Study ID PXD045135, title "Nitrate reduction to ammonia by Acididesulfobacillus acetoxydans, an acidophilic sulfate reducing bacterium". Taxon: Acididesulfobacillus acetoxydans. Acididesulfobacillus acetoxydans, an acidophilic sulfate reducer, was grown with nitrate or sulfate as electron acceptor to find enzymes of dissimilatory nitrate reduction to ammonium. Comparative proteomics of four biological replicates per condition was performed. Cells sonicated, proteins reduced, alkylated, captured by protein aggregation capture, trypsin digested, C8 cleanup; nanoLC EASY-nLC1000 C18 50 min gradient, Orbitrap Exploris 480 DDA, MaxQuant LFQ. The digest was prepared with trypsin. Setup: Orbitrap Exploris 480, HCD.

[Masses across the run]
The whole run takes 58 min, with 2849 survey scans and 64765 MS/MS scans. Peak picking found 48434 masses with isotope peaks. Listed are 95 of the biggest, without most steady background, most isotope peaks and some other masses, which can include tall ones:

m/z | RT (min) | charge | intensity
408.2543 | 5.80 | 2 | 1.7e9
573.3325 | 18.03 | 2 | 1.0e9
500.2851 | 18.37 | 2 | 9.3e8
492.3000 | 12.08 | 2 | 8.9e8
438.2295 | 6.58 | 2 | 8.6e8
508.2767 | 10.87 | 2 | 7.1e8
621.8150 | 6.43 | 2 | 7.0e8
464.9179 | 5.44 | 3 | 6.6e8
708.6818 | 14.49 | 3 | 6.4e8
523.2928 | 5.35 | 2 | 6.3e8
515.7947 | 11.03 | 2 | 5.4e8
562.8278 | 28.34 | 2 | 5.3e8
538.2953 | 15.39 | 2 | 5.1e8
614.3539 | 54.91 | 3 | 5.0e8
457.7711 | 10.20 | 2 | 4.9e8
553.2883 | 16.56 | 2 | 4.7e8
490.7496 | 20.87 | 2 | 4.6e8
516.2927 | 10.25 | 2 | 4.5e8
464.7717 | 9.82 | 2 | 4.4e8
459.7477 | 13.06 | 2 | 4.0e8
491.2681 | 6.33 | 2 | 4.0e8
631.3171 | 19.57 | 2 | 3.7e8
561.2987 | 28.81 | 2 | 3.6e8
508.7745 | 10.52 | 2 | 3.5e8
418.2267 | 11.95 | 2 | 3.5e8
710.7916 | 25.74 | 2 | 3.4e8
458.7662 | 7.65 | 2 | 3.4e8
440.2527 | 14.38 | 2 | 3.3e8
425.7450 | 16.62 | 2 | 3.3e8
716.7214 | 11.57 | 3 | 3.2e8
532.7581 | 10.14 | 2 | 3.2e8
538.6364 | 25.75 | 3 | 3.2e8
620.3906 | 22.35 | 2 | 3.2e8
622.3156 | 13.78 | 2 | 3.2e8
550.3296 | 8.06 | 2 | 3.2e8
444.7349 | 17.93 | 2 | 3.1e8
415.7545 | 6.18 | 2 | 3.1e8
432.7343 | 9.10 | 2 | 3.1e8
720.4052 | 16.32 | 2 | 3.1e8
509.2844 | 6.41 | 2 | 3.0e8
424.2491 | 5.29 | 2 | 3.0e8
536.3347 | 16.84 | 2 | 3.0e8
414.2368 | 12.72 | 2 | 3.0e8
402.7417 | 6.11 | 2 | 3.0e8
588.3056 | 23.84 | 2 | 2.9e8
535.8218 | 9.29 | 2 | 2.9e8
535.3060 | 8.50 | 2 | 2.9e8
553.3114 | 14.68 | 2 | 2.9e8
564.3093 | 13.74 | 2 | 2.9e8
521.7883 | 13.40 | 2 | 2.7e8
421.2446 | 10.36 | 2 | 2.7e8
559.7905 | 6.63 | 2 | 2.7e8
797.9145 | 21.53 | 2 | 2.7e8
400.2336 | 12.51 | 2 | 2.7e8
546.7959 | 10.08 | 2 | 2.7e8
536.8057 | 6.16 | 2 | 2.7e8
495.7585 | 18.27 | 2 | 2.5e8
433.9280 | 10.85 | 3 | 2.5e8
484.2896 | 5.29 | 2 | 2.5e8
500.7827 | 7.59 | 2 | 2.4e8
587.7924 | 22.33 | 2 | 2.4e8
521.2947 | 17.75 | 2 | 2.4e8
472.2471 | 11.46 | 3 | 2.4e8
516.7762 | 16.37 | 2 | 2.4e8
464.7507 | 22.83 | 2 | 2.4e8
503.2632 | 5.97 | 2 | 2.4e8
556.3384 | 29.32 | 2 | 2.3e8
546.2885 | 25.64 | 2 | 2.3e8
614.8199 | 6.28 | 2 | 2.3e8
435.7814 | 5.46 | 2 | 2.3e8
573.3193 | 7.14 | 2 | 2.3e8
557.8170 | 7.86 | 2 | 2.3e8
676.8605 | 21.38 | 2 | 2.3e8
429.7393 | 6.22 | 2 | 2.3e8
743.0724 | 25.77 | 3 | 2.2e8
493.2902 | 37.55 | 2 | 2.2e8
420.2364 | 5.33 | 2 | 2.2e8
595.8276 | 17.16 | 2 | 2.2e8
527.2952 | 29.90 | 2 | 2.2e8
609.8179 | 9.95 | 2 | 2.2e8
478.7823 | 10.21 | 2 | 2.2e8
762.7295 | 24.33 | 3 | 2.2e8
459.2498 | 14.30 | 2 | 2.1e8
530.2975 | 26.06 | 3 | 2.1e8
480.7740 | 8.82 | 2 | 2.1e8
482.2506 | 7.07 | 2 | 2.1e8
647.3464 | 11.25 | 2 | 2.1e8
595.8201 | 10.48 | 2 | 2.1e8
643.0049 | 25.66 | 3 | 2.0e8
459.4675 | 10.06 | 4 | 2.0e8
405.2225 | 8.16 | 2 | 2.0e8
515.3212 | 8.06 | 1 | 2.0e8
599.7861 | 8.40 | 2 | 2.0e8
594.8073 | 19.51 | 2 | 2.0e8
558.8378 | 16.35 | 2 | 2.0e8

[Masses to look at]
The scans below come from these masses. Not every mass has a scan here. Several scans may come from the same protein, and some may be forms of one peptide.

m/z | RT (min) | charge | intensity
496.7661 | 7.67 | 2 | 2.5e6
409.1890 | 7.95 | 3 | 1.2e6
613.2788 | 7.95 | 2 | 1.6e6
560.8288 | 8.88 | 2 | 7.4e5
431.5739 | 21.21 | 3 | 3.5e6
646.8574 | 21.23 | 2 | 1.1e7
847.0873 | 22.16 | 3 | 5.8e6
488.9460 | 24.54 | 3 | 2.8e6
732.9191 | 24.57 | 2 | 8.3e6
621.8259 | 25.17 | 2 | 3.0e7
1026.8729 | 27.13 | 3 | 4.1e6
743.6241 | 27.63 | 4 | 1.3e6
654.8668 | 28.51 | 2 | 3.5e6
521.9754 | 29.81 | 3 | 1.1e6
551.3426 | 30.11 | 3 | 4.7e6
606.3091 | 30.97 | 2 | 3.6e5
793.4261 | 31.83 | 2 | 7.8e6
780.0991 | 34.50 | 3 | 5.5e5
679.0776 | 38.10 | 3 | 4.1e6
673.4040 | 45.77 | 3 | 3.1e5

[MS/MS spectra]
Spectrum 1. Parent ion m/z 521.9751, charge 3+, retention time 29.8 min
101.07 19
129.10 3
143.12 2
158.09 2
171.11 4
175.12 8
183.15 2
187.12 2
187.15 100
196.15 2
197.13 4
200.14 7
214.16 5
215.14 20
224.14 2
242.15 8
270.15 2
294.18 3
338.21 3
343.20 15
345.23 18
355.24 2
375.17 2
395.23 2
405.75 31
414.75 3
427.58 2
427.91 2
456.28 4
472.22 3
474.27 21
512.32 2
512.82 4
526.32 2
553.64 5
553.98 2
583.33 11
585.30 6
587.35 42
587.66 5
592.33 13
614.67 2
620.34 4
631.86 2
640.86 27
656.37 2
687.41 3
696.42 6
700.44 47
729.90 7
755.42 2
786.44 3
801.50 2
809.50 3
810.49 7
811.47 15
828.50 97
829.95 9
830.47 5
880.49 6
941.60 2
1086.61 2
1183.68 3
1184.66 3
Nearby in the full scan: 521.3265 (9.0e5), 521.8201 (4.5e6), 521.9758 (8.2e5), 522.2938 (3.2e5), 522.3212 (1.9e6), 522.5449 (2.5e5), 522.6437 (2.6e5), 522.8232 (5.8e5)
Peak assignments: 175.12 = y1 +R | 526.32 = y4 +TIH | 583.33 = y5 +G | 696.42 = y6 +L | 809.50 = y7 +I | 1086.61 = y10 +GGY | 1183.68 = y11 +P | 592.33 = y11^2 | 640.86 = y12^2 +P | 171.11 = b2 +LG | 755.42 = b8 | 158.09 = y1-NH3 | 631.86 = y12-H2O^2 | 143.12 = a2
Match: LGLPPGGYILGTIHR (confidence 90%)
From: UDP-N-acetylglucosamine 2-epimerase (Non-hydrolysing) (DEACI_0260, A0A8S0WKV1)

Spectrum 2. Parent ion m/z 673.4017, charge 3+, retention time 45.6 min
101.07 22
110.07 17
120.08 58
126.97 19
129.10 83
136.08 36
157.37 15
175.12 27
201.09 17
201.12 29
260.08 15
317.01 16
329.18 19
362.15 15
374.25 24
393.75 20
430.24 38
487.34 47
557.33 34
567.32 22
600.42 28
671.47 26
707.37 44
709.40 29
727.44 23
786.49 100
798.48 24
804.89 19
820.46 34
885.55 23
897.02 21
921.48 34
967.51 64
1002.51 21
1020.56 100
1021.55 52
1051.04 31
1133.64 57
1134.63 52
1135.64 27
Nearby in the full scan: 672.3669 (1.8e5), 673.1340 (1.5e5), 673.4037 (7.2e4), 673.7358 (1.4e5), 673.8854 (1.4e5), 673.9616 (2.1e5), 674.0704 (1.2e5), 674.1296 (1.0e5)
Peak assignments: 175.12 = y1 +R | 374.25 = y3 +AK | 487.34 = y4 +L | 600.42 = y5 +I | 671.47 = y6 +A | 786.49 = y7 +D | 393.75 = y7^2 | 885.55 = y8 +V | 709.40 = b6 | 921.48 = b8 +PD | 1020.56 = b9 +V | 1133.64 = b10 +L | 567.32 = b10^2 | 329.18 = internal-LSQ | 101.07 = imm Q
Match: [-17.0265]-QLSQLRPDVLVDAILAKR (confidence 99%)
From: Selenium-dependent molybdenum hydroxylase system protein, YqeB (DEACI_0991, A0A8S0W765)
Further peaks fit a co-eluting peptide: DLLEHVIFPTVPAELLDEHTKYFINPTGR, charge 5, m/z 673.76; its peaks: 430.24 = y4 | 707.37 = b6 | 820.46 = b7 | 967.51 = y8

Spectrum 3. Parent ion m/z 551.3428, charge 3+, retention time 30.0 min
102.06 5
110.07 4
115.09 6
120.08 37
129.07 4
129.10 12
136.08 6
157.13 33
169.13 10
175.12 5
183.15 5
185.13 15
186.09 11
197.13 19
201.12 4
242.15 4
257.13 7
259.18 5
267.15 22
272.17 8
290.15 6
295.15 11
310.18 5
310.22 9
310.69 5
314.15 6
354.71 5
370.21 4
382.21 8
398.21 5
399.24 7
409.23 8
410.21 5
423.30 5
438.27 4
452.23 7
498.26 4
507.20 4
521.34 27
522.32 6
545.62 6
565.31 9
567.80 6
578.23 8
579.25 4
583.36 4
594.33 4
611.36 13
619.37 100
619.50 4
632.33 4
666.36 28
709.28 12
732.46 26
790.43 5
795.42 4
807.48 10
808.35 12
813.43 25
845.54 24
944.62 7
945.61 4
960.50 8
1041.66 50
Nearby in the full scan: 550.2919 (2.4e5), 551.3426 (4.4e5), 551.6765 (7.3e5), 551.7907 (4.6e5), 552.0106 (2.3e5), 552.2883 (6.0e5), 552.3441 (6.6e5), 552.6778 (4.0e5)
Peak assignments: 175.12 = y1 +R | 272.17 = y2 +P | 409.23 = y3 +H | 522.32 = y4 +L | 619.37 = y5 +P | 732.46 = y6 +L | 845.54 = y7 +I | 944.62 = y8 +V | 1041.66 = y9 +P | 521.34 = y9^2 | 185.13 = b2 +AL | 242.15 = b3 +G | 370.21 = b4 +Q | 498.26 = b6 +AG | 611.36 = b7 +I | 807.48 = b9 +PV | 594.33 = b7-NH3 | 157.13 = a2 | 129.07 = internal-AG | 169.13 = internal-PV-CO | 186.09 = internal-GQ | 197.13 = internal-PV | 257.13 = internal-GQA | 314.15 = internal-GQAG | 423.30 = internal-IPVI | 110.07 = imm H
Match: ALGQAGIPVILPLHPR (confidence 99%)
From: UDP-N-acetylglucosamine 2-epimerase (Non-hydrolysing) (DEACI_0260, A0A8S0WKV1)
Further peaks fit a co-eluting peptide: AAFFTLYNR, charge 2, m/z 551.79; its peaks: 290.15 = b3 | 452.23 = y3 | 565.31 = y4 | 666.36 = y5 | 813.43 = y6 | 960.50 = y7

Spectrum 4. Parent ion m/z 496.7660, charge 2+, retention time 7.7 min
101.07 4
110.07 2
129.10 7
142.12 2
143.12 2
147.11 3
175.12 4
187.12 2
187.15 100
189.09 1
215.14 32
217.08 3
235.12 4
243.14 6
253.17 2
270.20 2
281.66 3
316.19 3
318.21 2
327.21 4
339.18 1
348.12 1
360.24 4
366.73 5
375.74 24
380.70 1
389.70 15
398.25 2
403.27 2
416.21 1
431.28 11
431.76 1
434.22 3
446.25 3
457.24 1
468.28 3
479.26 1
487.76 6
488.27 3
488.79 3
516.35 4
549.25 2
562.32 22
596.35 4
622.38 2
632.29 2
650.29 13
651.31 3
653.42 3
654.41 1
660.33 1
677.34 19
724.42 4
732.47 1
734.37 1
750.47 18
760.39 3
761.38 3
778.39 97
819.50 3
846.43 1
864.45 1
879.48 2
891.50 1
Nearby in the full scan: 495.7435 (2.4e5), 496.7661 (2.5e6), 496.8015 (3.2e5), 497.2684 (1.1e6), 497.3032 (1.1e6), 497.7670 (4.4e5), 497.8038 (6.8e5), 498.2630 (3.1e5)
Peak assignments: 147.11 = y1 +K | 360.24 = y3 +GR | 431.28 = y4 +A | 562.32 = y5 +M | 281.66 = y5^2 | 677.34 = y6 +D | 339.18 = y6^2 | 778.39 = y7 +T | 389.70 = y7^2 | 891.50 = y8 +I | 446.25 = y8^2 | 215.14 = b2 +TI | 316.19 = b3 +T | 846.43 = b8 | 129.10 = y1-H2O | 660.33 = y6-NH3 | 760.39 = y7-H2O | 761.38 = y7-NH3 | 380.70 = y7-H2O^2 | 187.15 = a2 | 487.76 = p-H2O^2 | 189.09 = internal-TD-CO | 217.08 = internal-TD | 348.12 = internal-TDM | 416.21 = internal-MAGR
Match: TITDMAGRK (confidence 99%)
From: ABC transporter periplasmic binding domain protein (DEACI_0588, A0A8S0WE90)

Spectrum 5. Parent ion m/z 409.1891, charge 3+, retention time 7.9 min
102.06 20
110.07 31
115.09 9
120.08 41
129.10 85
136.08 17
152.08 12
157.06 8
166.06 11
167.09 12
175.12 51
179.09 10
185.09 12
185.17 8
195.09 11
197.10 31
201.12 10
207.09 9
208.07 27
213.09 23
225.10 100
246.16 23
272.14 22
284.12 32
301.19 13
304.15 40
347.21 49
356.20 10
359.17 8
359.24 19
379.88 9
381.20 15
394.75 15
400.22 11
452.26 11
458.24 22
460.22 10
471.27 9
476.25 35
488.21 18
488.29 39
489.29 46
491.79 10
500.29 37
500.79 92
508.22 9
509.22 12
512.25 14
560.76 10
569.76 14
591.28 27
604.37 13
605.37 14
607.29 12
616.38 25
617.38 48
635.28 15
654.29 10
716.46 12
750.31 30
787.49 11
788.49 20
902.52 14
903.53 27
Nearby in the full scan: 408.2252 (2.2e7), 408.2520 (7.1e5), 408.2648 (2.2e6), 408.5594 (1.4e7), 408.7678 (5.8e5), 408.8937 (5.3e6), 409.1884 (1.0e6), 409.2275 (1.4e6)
Peak assignments: 175.12 = y1 +R | 246.16 = y2 +A | 347.21 = y3 +T | 476.25 = y4 +E | 591.28 = y5 +D | 512.25 = y8^2 +REF | 569.76 = y9^2 +D | 488.21 = b4 | 635.28 = b5 +F | 750.31 = b6 +D | 458.24 = y4-H2O | 560.76 = y9-H2O^2 | 460.22 = a4 | 102.06 = imm E | 120.08 = imm F
Match: SDREFDETAR (confidence 99%)
From: TIGR02678 family protein (DEACI_0470, A0A8S0W809)
Further peaks fit a co-eluting peptide: SHPDAVKEALR, charge 3, m/z 408.22; its peaks: 225.10 = b2 | 359.24 = y3 | 488.29 = y4 | 508.22 = b5 | 607.29 = b6 | 616.38 = y5

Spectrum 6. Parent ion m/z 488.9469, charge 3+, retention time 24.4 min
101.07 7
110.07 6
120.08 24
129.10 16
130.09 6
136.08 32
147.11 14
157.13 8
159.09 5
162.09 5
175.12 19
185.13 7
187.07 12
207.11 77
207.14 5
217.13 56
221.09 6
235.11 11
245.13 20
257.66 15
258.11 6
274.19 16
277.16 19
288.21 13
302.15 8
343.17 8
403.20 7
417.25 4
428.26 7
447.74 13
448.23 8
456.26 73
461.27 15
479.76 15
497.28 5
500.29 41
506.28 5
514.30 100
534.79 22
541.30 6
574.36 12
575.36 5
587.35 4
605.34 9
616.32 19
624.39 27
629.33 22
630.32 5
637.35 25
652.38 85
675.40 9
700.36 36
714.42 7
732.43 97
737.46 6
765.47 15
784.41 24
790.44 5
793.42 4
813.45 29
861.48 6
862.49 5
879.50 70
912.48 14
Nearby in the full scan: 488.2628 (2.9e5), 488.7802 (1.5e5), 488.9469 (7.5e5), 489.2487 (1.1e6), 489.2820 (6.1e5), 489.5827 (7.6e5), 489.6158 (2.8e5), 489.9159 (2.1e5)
Peak assignments: 175.12 = y1 +R | 288.21 = y2 +L | 417.25 = y3 +E | 514.30 = y4 +P | 257.66 = y4^2 | 629.33 = y5 +D | 700.36 = y6 +A | 813.45 = y7 +L | 343.17 = b3 +RGE | 456.26 = b4 +I | 277.16 = b5^2 +P | 652.38 = b6 +V | 765.47 = b7 +L | 497.28 = y4-NH3 | 637.35 = b12-NH3^2 | 428.26 = a4 | 624.39 = a6
Match: RGEIPVLADPELR (confidence 99%)
From: Selenium-dependent molybdenum hydroxylase system protein, YqeB (DEACI_0991, A0A8S0W765)

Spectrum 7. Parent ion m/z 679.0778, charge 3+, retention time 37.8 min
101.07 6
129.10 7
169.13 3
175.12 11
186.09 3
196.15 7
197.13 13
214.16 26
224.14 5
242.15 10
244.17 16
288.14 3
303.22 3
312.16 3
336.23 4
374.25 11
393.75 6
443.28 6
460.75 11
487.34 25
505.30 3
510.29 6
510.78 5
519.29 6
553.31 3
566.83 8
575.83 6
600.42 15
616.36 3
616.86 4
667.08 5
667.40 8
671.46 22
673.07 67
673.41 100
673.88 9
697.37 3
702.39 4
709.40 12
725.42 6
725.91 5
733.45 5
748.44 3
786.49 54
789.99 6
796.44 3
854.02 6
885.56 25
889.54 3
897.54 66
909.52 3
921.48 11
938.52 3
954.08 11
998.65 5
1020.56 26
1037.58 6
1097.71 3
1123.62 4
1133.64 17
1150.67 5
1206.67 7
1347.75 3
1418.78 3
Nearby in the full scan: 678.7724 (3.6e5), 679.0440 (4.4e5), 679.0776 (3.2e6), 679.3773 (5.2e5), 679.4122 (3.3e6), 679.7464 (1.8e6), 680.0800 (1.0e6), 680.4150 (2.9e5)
Against scan 2, the neutral mass is about 17.03 Da heavier. The peaks in common include that scan's y1, y3, y4, y5, y6, y7, y7^2 and y8. Shifted by that mass, divided by the ion's charge: that scan's b8 to 938.52, b9 to 1037.58, b10 to 1150.67, b10^2 to 575.83.
Peak assignments: 175.12 = y1 +R | 303.22 = y2 +K | 374.25 = y3 +A | 487.34 = y4 +L | 600.42 = y5 +I | 671.46 = y6 +A | 336.23 = y6^2 | 786.49 = y7 +D | 393.75 = y7^2 | 885.56 = y8 +V | 443.28 = y8^2 | 998.65 = y9 +L | 1097.71 = y10 +V | 733.45 = y13^2 +RPD | 789.99 = y14^2 +L | 854.02 = y15^2 +Q | 897.54 = y16^2 +S | 954.08 = y17^2 +L | 242.15 = b2 +QL | 938.52 = b8 | 1037.58 = b9 +V | 519.29 = b9^2 | 1150.67 = b10 +L | 575.83 = b10^2 | 224.14 = b2-H2O | 312.16 = b3-NH3 | 553.31 = b5-NH3 | 709.40 = b6-NH3 | 921.48 = b8-NH3 | 460.75 = b8-H2O^2 | 1020.56 = b9-NH3 | 510.29 = b9-H2O^2 | 510.78 = b9-NH3^2 | 1133.64 = b10-NH3 | 566.83 = b10-H2O^2 | 616.36 = b11-H2O^2 | 616.86 = b11-NH3^2 | 1347.75 = b12-NH3 | 673.88 = b12-H2O^2 | 1418.78 = b13-NH3 | 101.07 = a1 | 214.16 = a2 | 673.07 = p-H2O^3 | 673.41 = p-NH3^3
Match: QLSQLRPDVLVDAILAKR (confidence 99%)
From: Selenium-dependent molybdenum hydroxylase system protein, YqeB (DEACI_0991, A0A8S0W765)

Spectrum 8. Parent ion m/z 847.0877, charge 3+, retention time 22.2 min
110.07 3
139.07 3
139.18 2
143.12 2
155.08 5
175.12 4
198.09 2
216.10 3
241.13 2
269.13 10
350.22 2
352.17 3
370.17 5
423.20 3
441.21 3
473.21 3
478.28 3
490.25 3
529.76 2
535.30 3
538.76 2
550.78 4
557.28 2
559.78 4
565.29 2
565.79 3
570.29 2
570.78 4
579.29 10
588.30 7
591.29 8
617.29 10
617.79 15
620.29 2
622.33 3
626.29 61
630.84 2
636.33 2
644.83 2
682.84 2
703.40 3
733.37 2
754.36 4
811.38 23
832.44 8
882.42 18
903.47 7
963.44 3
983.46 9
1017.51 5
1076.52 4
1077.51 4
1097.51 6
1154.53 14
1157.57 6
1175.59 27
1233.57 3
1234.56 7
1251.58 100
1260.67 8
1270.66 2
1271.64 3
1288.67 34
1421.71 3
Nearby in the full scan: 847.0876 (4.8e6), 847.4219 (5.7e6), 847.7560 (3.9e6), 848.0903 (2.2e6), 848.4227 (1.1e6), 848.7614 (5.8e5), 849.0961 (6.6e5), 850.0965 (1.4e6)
Peak assignments: 175.12 = y1 +R | 490.25 = y3 +WE | 591.29 = y4 +T | 754.36 = y5 +Y | 811.38 = y6 +G | 882.42 = y7 +A | 983.46 = y8 +T | 1097.51 = y9 +N | 1154.53 = y10 +G | 1251.58 = y11 +P | 626.29 = y11^2 | 682.84 = y12^2 +I | 350.22 = b3 +VIH | 478.28 = b4 +Q | 535.30 = b5 +G | 703.40 = b7 +PA | 832.44 = b8 +E | 903.47 = b9 +A | 1017.51 = b10 +N | 559.78 = b11^2 +T | 1175.59 = b12 +G | 588.30 = b12^2 | 1288.67 = b13 +I | 644.83 = b13^2 | 473.21 = y3-NH3 | 1233.57 = y11-H2O | 1234.56 = y11-NH3 | 617.29 = y11-H2O^2 | 617.79 = y11-NH3^2 | 550.78 = b11-H2O^2 | 1157.57 = b12-H2O | 579.29 = b12-H2O^2 | 1270.66 = b13-H2O | 1271.64 = b13-NH3 | 1260.67 = a13 | 155.08 = internal-GP | 198.09 = internal-NT-H2O | 216.10 = internal-NT | 269.13 = internal-PGN | 370.17 = internal-PGNT | 441.21 = internal-PGNTA | 110.07 = imm H
Match: VIHQGPAEANTGIPGNTAGYTWER (confidence 99%)
From: Selenium-dependent molybdenum hydroxylase system protein, YqeB (DEACI_0991, A0A8S0W765)

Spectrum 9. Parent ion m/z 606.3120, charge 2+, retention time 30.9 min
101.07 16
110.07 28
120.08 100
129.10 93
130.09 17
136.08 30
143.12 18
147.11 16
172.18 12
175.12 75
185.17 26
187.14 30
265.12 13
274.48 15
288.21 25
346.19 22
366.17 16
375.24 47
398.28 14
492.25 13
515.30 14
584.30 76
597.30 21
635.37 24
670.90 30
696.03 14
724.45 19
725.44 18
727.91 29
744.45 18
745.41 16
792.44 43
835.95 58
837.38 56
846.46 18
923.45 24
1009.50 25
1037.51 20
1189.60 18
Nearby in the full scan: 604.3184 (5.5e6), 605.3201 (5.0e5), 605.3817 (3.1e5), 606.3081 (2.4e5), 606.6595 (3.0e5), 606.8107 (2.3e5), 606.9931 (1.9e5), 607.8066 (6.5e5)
Peak assignments: nothing assigned
Match: no confident match

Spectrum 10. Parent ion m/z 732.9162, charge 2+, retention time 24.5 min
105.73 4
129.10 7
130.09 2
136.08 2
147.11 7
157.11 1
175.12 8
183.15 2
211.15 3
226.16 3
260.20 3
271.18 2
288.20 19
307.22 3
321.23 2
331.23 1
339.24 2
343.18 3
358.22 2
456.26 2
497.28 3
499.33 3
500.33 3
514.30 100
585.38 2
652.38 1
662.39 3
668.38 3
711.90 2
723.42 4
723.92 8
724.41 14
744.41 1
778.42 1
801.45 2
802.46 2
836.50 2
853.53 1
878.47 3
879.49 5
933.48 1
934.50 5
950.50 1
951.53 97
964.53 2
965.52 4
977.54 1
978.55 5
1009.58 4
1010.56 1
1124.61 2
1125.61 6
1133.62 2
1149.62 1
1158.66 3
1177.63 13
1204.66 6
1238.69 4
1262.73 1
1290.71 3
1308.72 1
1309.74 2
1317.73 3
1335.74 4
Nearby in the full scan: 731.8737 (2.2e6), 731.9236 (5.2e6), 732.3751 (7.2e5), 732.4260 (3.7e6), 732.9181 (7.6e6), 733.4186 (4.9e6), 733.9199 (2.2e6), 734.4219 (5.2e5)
The same neutral mass as scan 6, in a different charge state and at about the same time. Recurring here: scan 6's b3, b4, b6, y1, y2 and y4.
Peak assignments: 175.12 = y1 +R | 288.20 = y2 +L | 514.30 = y4 +PE | 1009.58 = y9 | 1308.72 = y12 +GEI | 343.18 = b3 +RGE | 456.26 = b4 +I | 652.38 = b6 +PV | 836.50 = b8 +LA | 951.53 = b9 +D | 1177.63 = b11 +PE | 1290.71 = b12 +L | 157.11 = y1-H2O | 271.18 = y2-NH3 | 497.28 = y4-NH3 | 934.50 = b9-NH3 | 723.92 = p-H2O^2 | 724.41 = p-NH3^2 | 183.15 = internal-IP-CO | 211.15 = internal-IP
Match: RGEIPVLADPELR (confidence 98%)
From: Selenium-dependent molybdenum hydroxylase system protein, YqeB (DEACI_0991, A0A8S0W765)
Further peaks fit a co-eluting peptide: KPLFVTDYPAAIK, charge 2, m/z 731.92; its peaks: 147.11 = y1 | 226.16 = b2 | 260.20 = y2 | 331.23 = y3 | 339.24 = b3 | 499.33 = y5 | 585.38 = b5 | 662.39 = y6 | 878.47 = y8 | 977.54 = y9 | 1124.61 = y10

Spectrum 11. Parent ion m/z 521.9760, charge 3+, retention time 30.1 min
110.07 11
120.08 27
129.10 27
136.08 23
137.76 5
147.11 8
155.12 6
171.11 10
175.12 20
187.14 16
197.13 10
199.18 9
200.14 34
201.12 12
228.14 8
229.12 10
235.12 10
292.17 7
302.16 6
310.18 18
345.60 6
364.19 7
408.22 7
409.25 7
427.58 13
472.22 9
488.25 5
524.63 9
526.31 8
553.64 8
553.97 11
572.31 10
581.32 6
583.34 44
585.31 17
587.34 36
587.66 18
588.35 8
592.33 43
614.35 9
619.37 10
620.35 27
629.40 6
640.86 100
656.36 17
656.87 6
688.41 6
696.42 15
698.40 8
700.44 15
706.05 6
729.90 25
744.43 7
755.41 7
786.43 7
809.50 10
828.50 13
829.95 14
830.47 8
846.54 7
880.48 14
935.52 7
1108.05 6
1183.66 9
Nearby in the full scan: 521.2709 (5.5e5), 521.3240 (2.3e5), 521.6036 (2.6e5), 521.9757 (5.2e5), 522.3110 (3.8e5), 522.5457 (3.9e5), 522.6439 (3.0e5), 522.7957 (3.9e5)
The same precursor as scan 1 and at about the same time. Recurring here: scan 1's y1, y4, y5, y6, y7, y11, y11^2 and y12^2.
Peak assignments: 175.12 = y1 +R | 526.31 = y4 +TIH | 583.34 = y5 +G | 292.17 = y5^2 | 696.42 = y6 +L | 809.50 = y7 +I | 1183.66 = y11 | 592.33 = y11^2 | 640.86 = y12^2 +P | 427.58 = y12^3 | 171.11 = b2 +LG | 755.41 = b8 | 688.41 = y13-H2O^2 | 472.22 = internal-PPGGY | 585.31 = internal-PPGGYI | 110.07 = imm H | 136.08 = imm Y
Match: LGLPPGGYILGTIHR (confidence 99%)
From: UDP-N-acetylglucosamine 2-epimerase (Non-hydrolysing) (DEACI_0260, A0A8S0WKV1)

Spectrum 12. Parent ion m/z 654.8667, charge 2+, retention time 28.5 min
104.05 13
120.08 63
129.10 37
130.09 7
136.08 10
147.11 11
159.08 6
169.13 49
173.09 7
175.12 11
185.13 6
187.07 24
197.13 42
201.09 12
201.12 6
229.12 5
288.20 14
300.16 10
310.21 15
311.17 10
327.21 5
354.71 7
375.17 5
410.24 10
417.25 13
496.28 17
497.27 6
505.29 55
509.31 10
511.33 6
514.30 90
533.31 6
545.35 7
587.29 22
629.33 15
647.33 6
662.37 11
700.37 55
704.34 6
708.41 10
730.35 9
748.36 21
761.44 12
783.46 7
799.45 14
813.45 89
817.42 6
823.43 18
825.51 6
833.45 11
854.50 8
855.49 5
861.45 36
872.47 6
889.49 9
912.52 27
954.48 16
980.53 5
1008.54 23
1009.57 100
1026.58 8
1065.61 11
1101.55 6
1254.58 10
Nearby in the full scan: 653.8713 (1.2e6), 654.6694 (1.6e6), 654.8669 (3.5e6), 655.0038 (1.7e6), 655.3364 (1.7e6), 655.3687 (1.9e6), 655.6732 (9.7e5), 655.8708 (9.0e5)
Relative to scan 10, this peptide measures about 156.10 Da lighter. The peaks in common include that scan's y1, y2, y4 and y9. Shifted by that mass: that scan's b3 to 187.07 (b2 here), b4 to 300.16 (b3 here), b6 to 496.28 (b5 here).
Peak assignments: 175.12 = y1 +R | 288.20 = y2 +L | 417.25 = y3 +E | 514.30 = y4 +P | 629.33 = y5 +D | 700.37 = y6 +A | 813.45 = y7 +L | 912.52 = y8 +V | 1009.57 = y9 +P | 505.29 = y9^2 | 187.07 = b2 +GE | 300.16 = b3 +I | 496.28 = b5 +PV | 497.27 = y4-NH3 | 159.08 = a2 | 169.13 = internal-PV-CO | 185.13 = internal-LA | 197.13 = internal-PV | 310.21 = internal-IPV
Match: GEIPVLADPELR (confidence 99%)
From: Selenium-dependent molybdenum hydroxylase system protein, YqeB (DEACI_0991, A0A8S0W765)
Further peaks fit a co-eluting peptide: FDRDLTLFMDYKAAQK, charge 3, m/z 654.67; its peaks: 147.11 = y1 | 545.35 = y5 | 708.41 = y6 | 748.36 = b6 | 823.43 = y7 | 861.45 = b7 | 954.48 = y8 | 1254.58 = b10

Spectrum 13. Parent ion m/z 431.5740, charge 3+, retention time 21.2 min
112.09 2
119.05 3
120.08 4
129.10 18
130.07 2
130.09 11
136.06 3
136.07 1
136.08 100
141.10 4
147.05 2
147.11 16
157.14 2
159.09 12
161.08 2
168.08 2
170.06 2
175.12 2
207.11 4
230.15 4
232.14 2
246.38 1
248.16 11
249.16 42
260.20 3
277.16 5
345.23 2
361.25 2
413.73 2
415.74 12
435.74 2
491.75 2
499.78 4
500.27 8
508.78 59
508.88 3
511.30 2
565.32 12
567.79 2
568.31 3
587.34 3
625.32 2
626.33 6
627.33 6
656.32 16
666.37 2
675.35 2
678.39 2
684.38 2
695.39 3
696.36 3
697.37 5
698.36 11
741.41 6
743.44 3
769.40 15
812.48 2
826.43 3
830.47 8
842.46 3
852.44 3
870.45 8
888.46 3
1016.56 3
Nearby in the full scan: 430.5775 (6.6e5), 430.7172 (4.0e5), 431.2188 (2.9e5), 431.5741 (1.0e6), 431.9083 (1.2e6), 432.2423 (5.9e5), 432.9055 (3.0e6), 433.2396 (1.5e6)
Peak assignments: 147.11 = y1 +K | 248.16 = y2 +T | 587.34 = y5 +PEI | 743.44 = y6 +R | 830.47 = y7 +S | 415.74 = y7^2 | 1016.56 = y8 +W | 508.78 = y8^2 | 565.32 = y9^2 +I | 277.16 = b2 +YI | 129.10 = y1-H2O | 130.09 = y1-NH3 | 230.15 = y2-H2O | 499.78 = y8-H2O^2 | 500.27 = y8-NH3^2 | 249.16 = a2 | 112.09 = imm R-NH3 | 136.08 = imm Y | 159.09 = imm W
Match: YIWSRPEITK (confidence 99%)
From: Spore cortex-lytic enzyme (DEACI_0390, A0A8S0VVL5)

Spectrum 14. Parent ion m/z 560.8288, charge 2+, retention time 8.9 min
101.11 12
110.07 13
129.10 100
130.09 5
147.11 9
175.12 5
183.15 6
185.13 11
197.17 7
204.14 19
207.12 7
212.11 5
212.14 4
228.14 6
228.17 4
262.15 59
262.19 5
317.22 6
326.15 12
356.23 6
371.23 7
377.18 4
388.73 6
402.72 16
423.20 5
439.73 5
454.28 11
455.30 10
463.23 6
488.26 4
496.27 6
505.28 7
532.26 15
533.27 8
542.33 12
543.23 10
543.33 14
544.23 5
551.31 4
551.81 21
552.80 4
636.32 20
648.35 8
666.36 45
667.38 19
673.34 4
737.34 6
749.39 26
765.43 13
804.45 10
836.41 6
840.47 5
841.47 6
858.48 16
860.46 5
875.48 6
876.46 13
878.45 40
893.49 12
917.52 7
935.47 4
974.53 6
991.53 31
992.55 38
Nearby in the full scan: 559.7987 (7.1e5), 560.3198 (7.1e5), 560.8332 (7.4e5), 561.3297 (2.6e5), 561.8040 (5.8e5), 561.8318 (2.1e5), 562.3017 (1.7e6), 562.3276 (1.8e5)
Peak assignments: 147.11 = y1 +K | 204.14 = y2 +G | 317.22 = y3 +I | 454.28 = y4 +H | 666.36 = y6 +PD | 765.43 = y7 +V | 893.49 = y8 +Q | 992.55 = y9 +V | 228.17 = b2 +KV | 356.23 = b3 +Q | 455.30 = b4 +V | 667.38 = b6 +PD | 804.45 = b7 +H | 402.72 = b7^2 | 917.52 = b8 +I | 974.53 = b9 +G | 129.10 = y1-H2O | 130.09 = y1-NH3 | 648.35 = y6-H2O | 875.48 = y8-H2O | 876.46 = y8-NH3 | 488.26 = y9-NH3^2 | 101.11 = a1 | 551.81 = p-H2O^2 | 423.20 = internal-DHIG | 463.23 = internal-PDHI | 110.07 = imm H
Match: KVQVPDHIGK (confidence 99%)
From: ABC transporter periplasmic binding domain protein (DEACI_0588, A0A8S0WE90)

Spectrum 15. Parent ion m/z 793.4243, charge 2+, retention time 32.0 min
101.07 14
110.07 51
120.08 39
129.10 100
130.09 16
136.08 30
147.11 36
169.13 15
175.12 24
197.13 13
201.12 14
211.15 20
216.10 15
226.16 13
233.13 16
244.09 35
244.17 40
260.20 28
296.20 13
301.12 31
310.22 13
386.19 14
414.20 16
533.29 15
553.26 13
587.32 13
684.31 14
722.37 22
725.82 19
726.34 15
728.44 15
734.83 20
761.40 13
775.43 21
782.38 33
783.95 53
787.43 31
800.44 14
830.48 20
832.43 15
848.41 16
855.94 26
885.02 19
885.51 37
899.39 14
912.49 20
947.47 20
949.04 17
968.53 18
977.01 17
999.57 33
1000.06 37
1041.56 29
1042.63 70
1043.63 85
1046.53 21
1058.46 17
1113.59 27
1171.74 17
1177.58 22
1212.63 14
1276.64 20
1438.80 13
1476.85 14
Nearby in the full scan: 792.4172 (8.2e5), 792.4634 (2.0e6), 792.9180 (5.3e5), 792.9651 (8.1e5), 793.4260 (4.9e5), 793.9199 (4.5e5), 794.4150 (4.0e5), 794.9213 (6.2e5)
Peak assignments: 147.11 = y1 +K | 761.40 = y7 | 832.43 = y8 +A | 947.47 = y9 +D | 1046.53 = y10 +V | 1177.58 = y11 +M | 1276.64 = y12 +V | 211.15 = b2 +IP | 310.22 = b3 +V | 129.10 = y1-H2O | 130.09 = y1-NH3
Match: IPVVMVDAPLTGMDK (confidence 90%)
From: ABC transporter periplasmic binding domain protein (DEACI_0588, A0A8S0WE90)

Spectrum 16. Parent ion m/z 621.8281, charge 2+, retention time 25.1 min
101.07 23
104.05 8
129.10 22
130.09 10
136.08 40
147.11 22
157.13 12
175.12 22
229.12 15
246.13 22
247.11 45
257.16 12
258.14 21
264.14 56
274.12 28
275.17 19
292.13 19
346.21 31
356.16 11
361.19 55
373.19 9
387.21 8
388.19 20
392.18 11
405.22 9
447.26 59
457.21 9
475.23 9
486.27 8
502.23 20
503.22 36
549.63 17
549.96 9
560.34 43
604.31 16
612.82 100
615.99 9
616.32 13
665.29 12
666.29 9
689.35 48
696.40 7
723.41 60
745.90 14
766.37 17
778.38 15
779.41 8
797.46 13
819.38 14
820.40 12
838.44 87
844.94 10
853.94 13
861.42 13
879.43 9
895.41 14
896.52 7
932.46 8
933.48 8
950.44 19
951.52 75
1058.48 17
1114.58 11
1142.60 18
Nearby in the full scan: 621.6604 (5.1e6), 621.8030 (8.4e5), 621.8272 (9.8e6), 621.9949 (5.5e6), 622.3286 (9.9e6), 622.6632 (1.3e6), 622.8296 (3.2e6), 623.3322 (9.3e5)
Peak assignments: 147.11 = y1 +K | 275.17 = y2 +Q | 346.21 = y3 +A | 447.26 = y4 +T | 560.34 = y5 +L | 723.41 = y6 +Y | 838.44 = y7 +D | 951.52 = y8 +L | 1114.58 = y9 +Y | 292.13 = b2 +QY | 405.22 = b3 +L | 129.10 = y1-H2O | 130.09 = y1-NH3 | 257.16 = y2-H2O | 258.14 = y2-NH3 | 274.12 = b2-H2O | 387.21 = b3-H2O | 388.19 = b3-NH3 | 502.23 = b4-H2O | 503.22 = b4-NH3 | 665.29 = b5-H2O | 666.29 = b5-NH3 | 778.38 = b6-H2O | 879.43 = b7-H2O | 101.07 = a1 | 264.14 = a2 | 612.82 = p-H2O^2 | 229.12 = internal-LD | 392.18 = internal-YLD | 136.08 = imm Y
Match: QYLDYLTAQK (confidence 99%)
From: DsrE protein (DEACI_2431, A0A8S0VXC0)
Further peaks fit a co-eluting peptide: SERIPLTVMDFNRER, charge 3, m/z 621.66; its peaks: 175.12 = y1 | 373.19 = b3 | 486.27 = b4 | 696.40 = b6 | 797.46 = b7 | 1142.60 = b10

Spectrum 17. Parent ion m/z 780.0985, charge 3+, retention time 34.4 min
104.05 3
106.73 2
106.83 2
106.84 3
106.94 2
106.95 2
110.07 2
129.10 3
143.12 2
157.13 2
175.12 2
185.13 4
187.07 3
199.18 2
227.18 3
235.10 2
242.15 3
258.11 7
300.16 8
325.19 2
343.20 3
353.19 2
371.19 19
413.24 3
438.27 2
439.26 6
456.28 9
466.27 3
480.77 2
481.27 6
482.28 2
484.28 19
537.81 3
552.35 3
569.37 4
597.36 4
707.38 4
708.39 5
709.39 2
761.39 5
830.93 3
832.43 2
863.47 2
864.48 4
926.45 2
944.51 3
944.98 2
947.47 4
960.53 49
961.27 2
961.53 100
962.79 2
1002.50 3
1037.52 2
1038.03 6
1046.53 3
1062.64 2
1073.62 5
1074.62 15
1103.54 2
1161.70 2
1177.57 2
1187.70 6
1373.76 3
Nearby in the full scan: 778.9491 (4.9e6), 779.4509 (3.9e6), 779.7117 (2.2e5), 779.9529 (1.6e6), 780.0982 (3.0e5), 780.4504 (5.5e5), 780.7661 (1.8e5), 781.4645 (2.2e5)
Compared with scan 15, this peptide measures about 752.44 Da heavier. The peaks in common include scan 15's y7, y8, y9, y10 and y11. Moved by the same mass: that scan's b3 to 1062.64 (b9 here).
Peak assignments: 761.39 = y7 | 832.43 = y8 +A | 947.47 = y9 +D | 1046.53 = y10 +V | 1177.57 = y11 +M | 242.15 = b2 +IQ | 1062.64 = b9 | 1161.70 = b10 +V | 129.10 = y1-H2O | 104.05 = imm M
Match: IQNQLRIPVVMVDAPLTGMDK (confidence 90%)
From: ABC transporter periplasmic binding domain protein (DEACI_0588, A0A8S0WE90)
Further peaks fit a co-eluting peptide: IAGELLPGVFQVSAR, charge 2, m/z 778.95; its peaks: 175.12 = y1 | 185.13 = b2 | 371.19 = b4 | 484.28 = b5 | 597.36 = b6 | 863.47 = y8 | 960.53 = y9 | 1073.62 = y10

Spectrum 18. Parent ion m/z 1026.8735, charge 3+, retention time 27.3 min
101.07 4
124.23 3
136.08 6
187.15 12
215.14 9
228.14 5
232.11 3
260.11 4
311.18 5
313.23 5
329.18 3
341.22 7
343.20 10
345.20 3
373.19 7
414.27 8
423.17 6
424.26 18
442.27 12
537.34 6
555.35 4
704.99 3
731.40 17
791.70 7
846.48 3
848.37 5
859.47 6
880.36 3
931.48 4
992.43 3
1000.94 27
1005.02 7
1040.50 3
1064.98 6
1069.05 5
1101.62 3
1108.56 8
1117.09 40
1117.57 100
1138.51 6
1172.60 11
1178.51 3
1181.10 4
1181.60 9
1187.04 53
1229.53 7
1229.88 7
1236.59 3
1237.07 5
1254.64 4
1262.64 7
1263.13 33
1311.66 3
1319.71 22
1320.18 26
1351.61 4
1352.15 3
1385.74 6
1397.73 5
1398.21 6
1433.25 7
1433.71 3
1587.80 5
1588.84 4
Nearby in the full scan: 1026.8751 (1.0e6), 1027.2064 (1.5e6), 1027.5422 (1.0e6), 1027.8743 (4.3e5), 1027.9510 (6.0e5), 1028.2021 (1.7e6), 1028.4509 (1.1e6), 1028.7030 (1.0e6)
Peak assignments: 731.40 = y7 | 859.47 = y8 +Q | 1101.62 = y10 +NK | 1385.74 = y13 +GQV | 1587.80 = y15 +SD | 1117.09 = y22^2 | 1181.10 = y23^2 +Q | 1262.64 = y24^2 +Y | 215.14 = b2 +TI | 343.20 = b4 +AG | 442.27 = b5 +V | 555.35 = b6 +I | 846.48 = b8 +YQ | 1108.56 = y22-NH3^2 | 1172.60 = y23-NH3^2 | 424.26 = b5-H2O | 537.34 = b6-H2O | 187.15 = a2 | 414.27 = a5 | 228.14 = internal-AGV | 341.22 = internal-IAGV | 373.19 = internal-PGAF | 101.07 = imm Q | 136.08 = imm Y | 1181.60 = y23^2 M+1
Match: TIAGVIYQPGAFSSVSDGQVNKQPTASSIR (confidence 90%)
From: Spore cortex-lytic enzyme (DEACI_0390, A0A8S0VVL5)

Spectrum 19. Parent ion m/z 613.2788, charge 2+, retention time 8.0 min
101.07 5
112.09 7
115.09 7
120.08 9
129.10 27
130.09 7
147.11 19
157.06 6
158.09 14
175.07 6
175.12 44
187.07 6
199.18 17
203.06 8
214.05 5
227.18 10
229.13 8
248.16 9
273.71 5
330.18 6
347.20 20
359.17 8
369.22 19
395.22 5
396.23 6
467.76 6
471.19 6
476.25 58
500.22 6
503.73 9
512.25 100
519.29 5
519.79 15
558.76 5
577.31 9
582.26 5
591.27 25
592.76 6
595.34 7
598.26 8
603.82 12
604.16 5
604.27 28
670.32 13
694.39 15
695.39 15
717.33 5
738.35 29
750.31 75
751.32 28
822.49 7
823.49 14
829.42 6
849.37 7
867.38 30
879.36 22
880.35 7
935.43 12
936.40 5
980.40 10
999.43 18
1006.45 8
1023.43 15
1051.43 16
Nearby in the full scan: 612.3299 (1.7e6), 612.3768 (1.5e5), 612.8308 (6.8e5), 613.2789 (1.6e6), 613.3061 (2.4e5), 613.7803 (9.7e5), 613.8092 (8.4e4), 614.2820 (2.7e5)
The same neutral mass as scan 5, in a different charge state and at about the same time. Shared peaks include that scan's b6, y1, y3, y4, y5 and y8^2.
Peak assignments: 175.12 = y1 +R | 347.20 = y3 +TA | 476.25 = y4 +E | 591.27 = y5 +D | 738.35 = y6 +F | 867.38 = y7 +E | 512.25 = y8^2 +R | 203.06 = b2 +SD | 359.17 = b3 +R | 750.31 = b6 +EFD | 879.36 = b7 +E | 980.40 = b8 +T | 1051.43 = b9 +A | 158.09 = y1-NH3 | 229.13 = y2-NH3 | 330.18 = y3-NH3 | 849.37 = y7-H2O | 1006.45 = y8-NH3 | 503.73 = y8-NH3^2 | 471.19 = b4-NH3 | 175.07 = a2 | 604.27 = p-H2O^2 | 112.09 = imm R-NH3 | 120.08 = imm F
Match: SDREFDETAR (confidence 99%)
From: TIGR02678 family protein (DEACI_0470, A0A8S0W809)

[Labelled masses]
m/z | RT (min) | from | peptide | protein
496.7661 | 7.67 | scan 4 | TITDMAGRK | ABC transporter periplasmic binding domain protein (A0A8S0WE90)
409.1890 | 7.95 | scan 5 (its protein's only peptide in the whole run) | SDREFDETAR | TIGR02678 family protein (A0A8S0W809) (rests on one peptide)
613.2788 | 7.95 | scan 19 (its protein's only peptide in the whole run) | SDREFDETAR | TIGR02678 family protein (A0A8S0W809) (rests on one peptide)
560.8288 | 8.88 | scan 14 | KVQVPDHIGK | ABC transporter periplasmic binding domain protein (A0A8S0WE90)
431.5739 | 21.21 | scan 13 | YIWSRPEITK | Spore cortex-lytic enzyme (A0A8S0VVL5)
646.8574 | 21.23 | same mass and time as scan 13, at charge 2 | YIWSRPEITK | Spore cortex-lytic enzyme (A0A8S0VVL5)
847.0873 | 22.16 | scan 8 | VIHQGPAEANTGIPGNTAGYTWER | Selenium-dependent molybdenum hydroxylase system protein, YqeB (A0A8S0W765)
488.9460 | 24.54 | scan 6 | RGEIPVLADPELR | Selenium-dependent molybdenum hydroxylase system protein, YqeB (A0A8S0W765)
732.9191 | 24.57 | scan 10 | RGEIPVLADPELR | Selenium-dependent molybdenum hydroxylase system protein, YqeB (A0A8S0W765)
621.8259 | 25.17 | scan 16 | QYLDYLTAQK | DsrE protein (A0A8S0VXC0)
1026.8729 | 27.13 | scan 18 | TIAGVIYQPGAFSSVSDGQVNKQPTASSIR | Spore cortex-lytic enzyme (A0A8S0VVL5)
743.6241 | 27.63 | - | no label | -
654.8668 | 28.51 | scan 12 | GEIPVLADPELR | Selenium-dependent molybdenum hydroxylase system protein, YqeB (A0A8S0W765)
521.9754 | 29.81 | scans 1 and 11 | LGLPPGGYILGTIHR | UDP-N-acetylglucosamine 2-epimerase (Non-hydrolysing) (A0A8S0WKV1)
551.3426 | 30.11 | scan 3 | ALGQAGIPVILPLHPR | UDP-N-acetylglucosamine 2-epimerase (Non-hydrolysing) (A0A8S0WKV1)
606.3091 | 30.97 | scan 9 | no label | -
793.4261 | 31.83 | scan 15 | IPVVMVDAPLTGMDK | ABC transporter periplasmic binding domain protein (A0A8S0WE90)
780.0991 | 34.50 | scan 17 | IQNQLRIPVVMVDAPLTGMDK | ABC transporter periplasmic binding domain protein (A0A8S0WE90)
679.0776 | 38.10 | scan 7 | QLSQLRPDVLVDAILAKR | Selenium-dependent molybdenum hydroxylase system protein, YqeB (A0A8S0W765)
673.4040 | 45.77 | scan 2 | [-17.0265]-QLSQLRPDVLVDAILAKR | Selenium-dependent molybdenum hydroxylase system protein, YqeB (A0A8S0W765)

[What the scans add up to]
- Scans 1, 3 and 11: 2 peptides of UDP-N-acetylglucosamine 2-epimerase (Non-hydrolysing) (DEACI_0260, A0A8S0WKV1). These scans cover residues 172-186 and 202-217 of its 336 residues.
- Scans 2, 6, 7, 8, 10 and 12: 4 peptides of Selenium-dependent molybdenum hydroxylase system protein, YqeB (DEACI_0991, A0A8S0W765). These scans cover residues 336-366 and 406-429 of its 530 residues.
- Scans 4, 14, 15 and 17: 4 peptides of ABC transporter periplasmic binding domain protein (DEACI_0588, A0A8S0WE90). These scans cover residues 44-61 and 145-165 of its 370 residues.
- Scans 13 and 18: 2 peptides of Spore cortex-lytic enzyme (DEACI_0390, A0A8S0VVL5). These scans cover residues 153-182 and 210-219 of its 227 residues.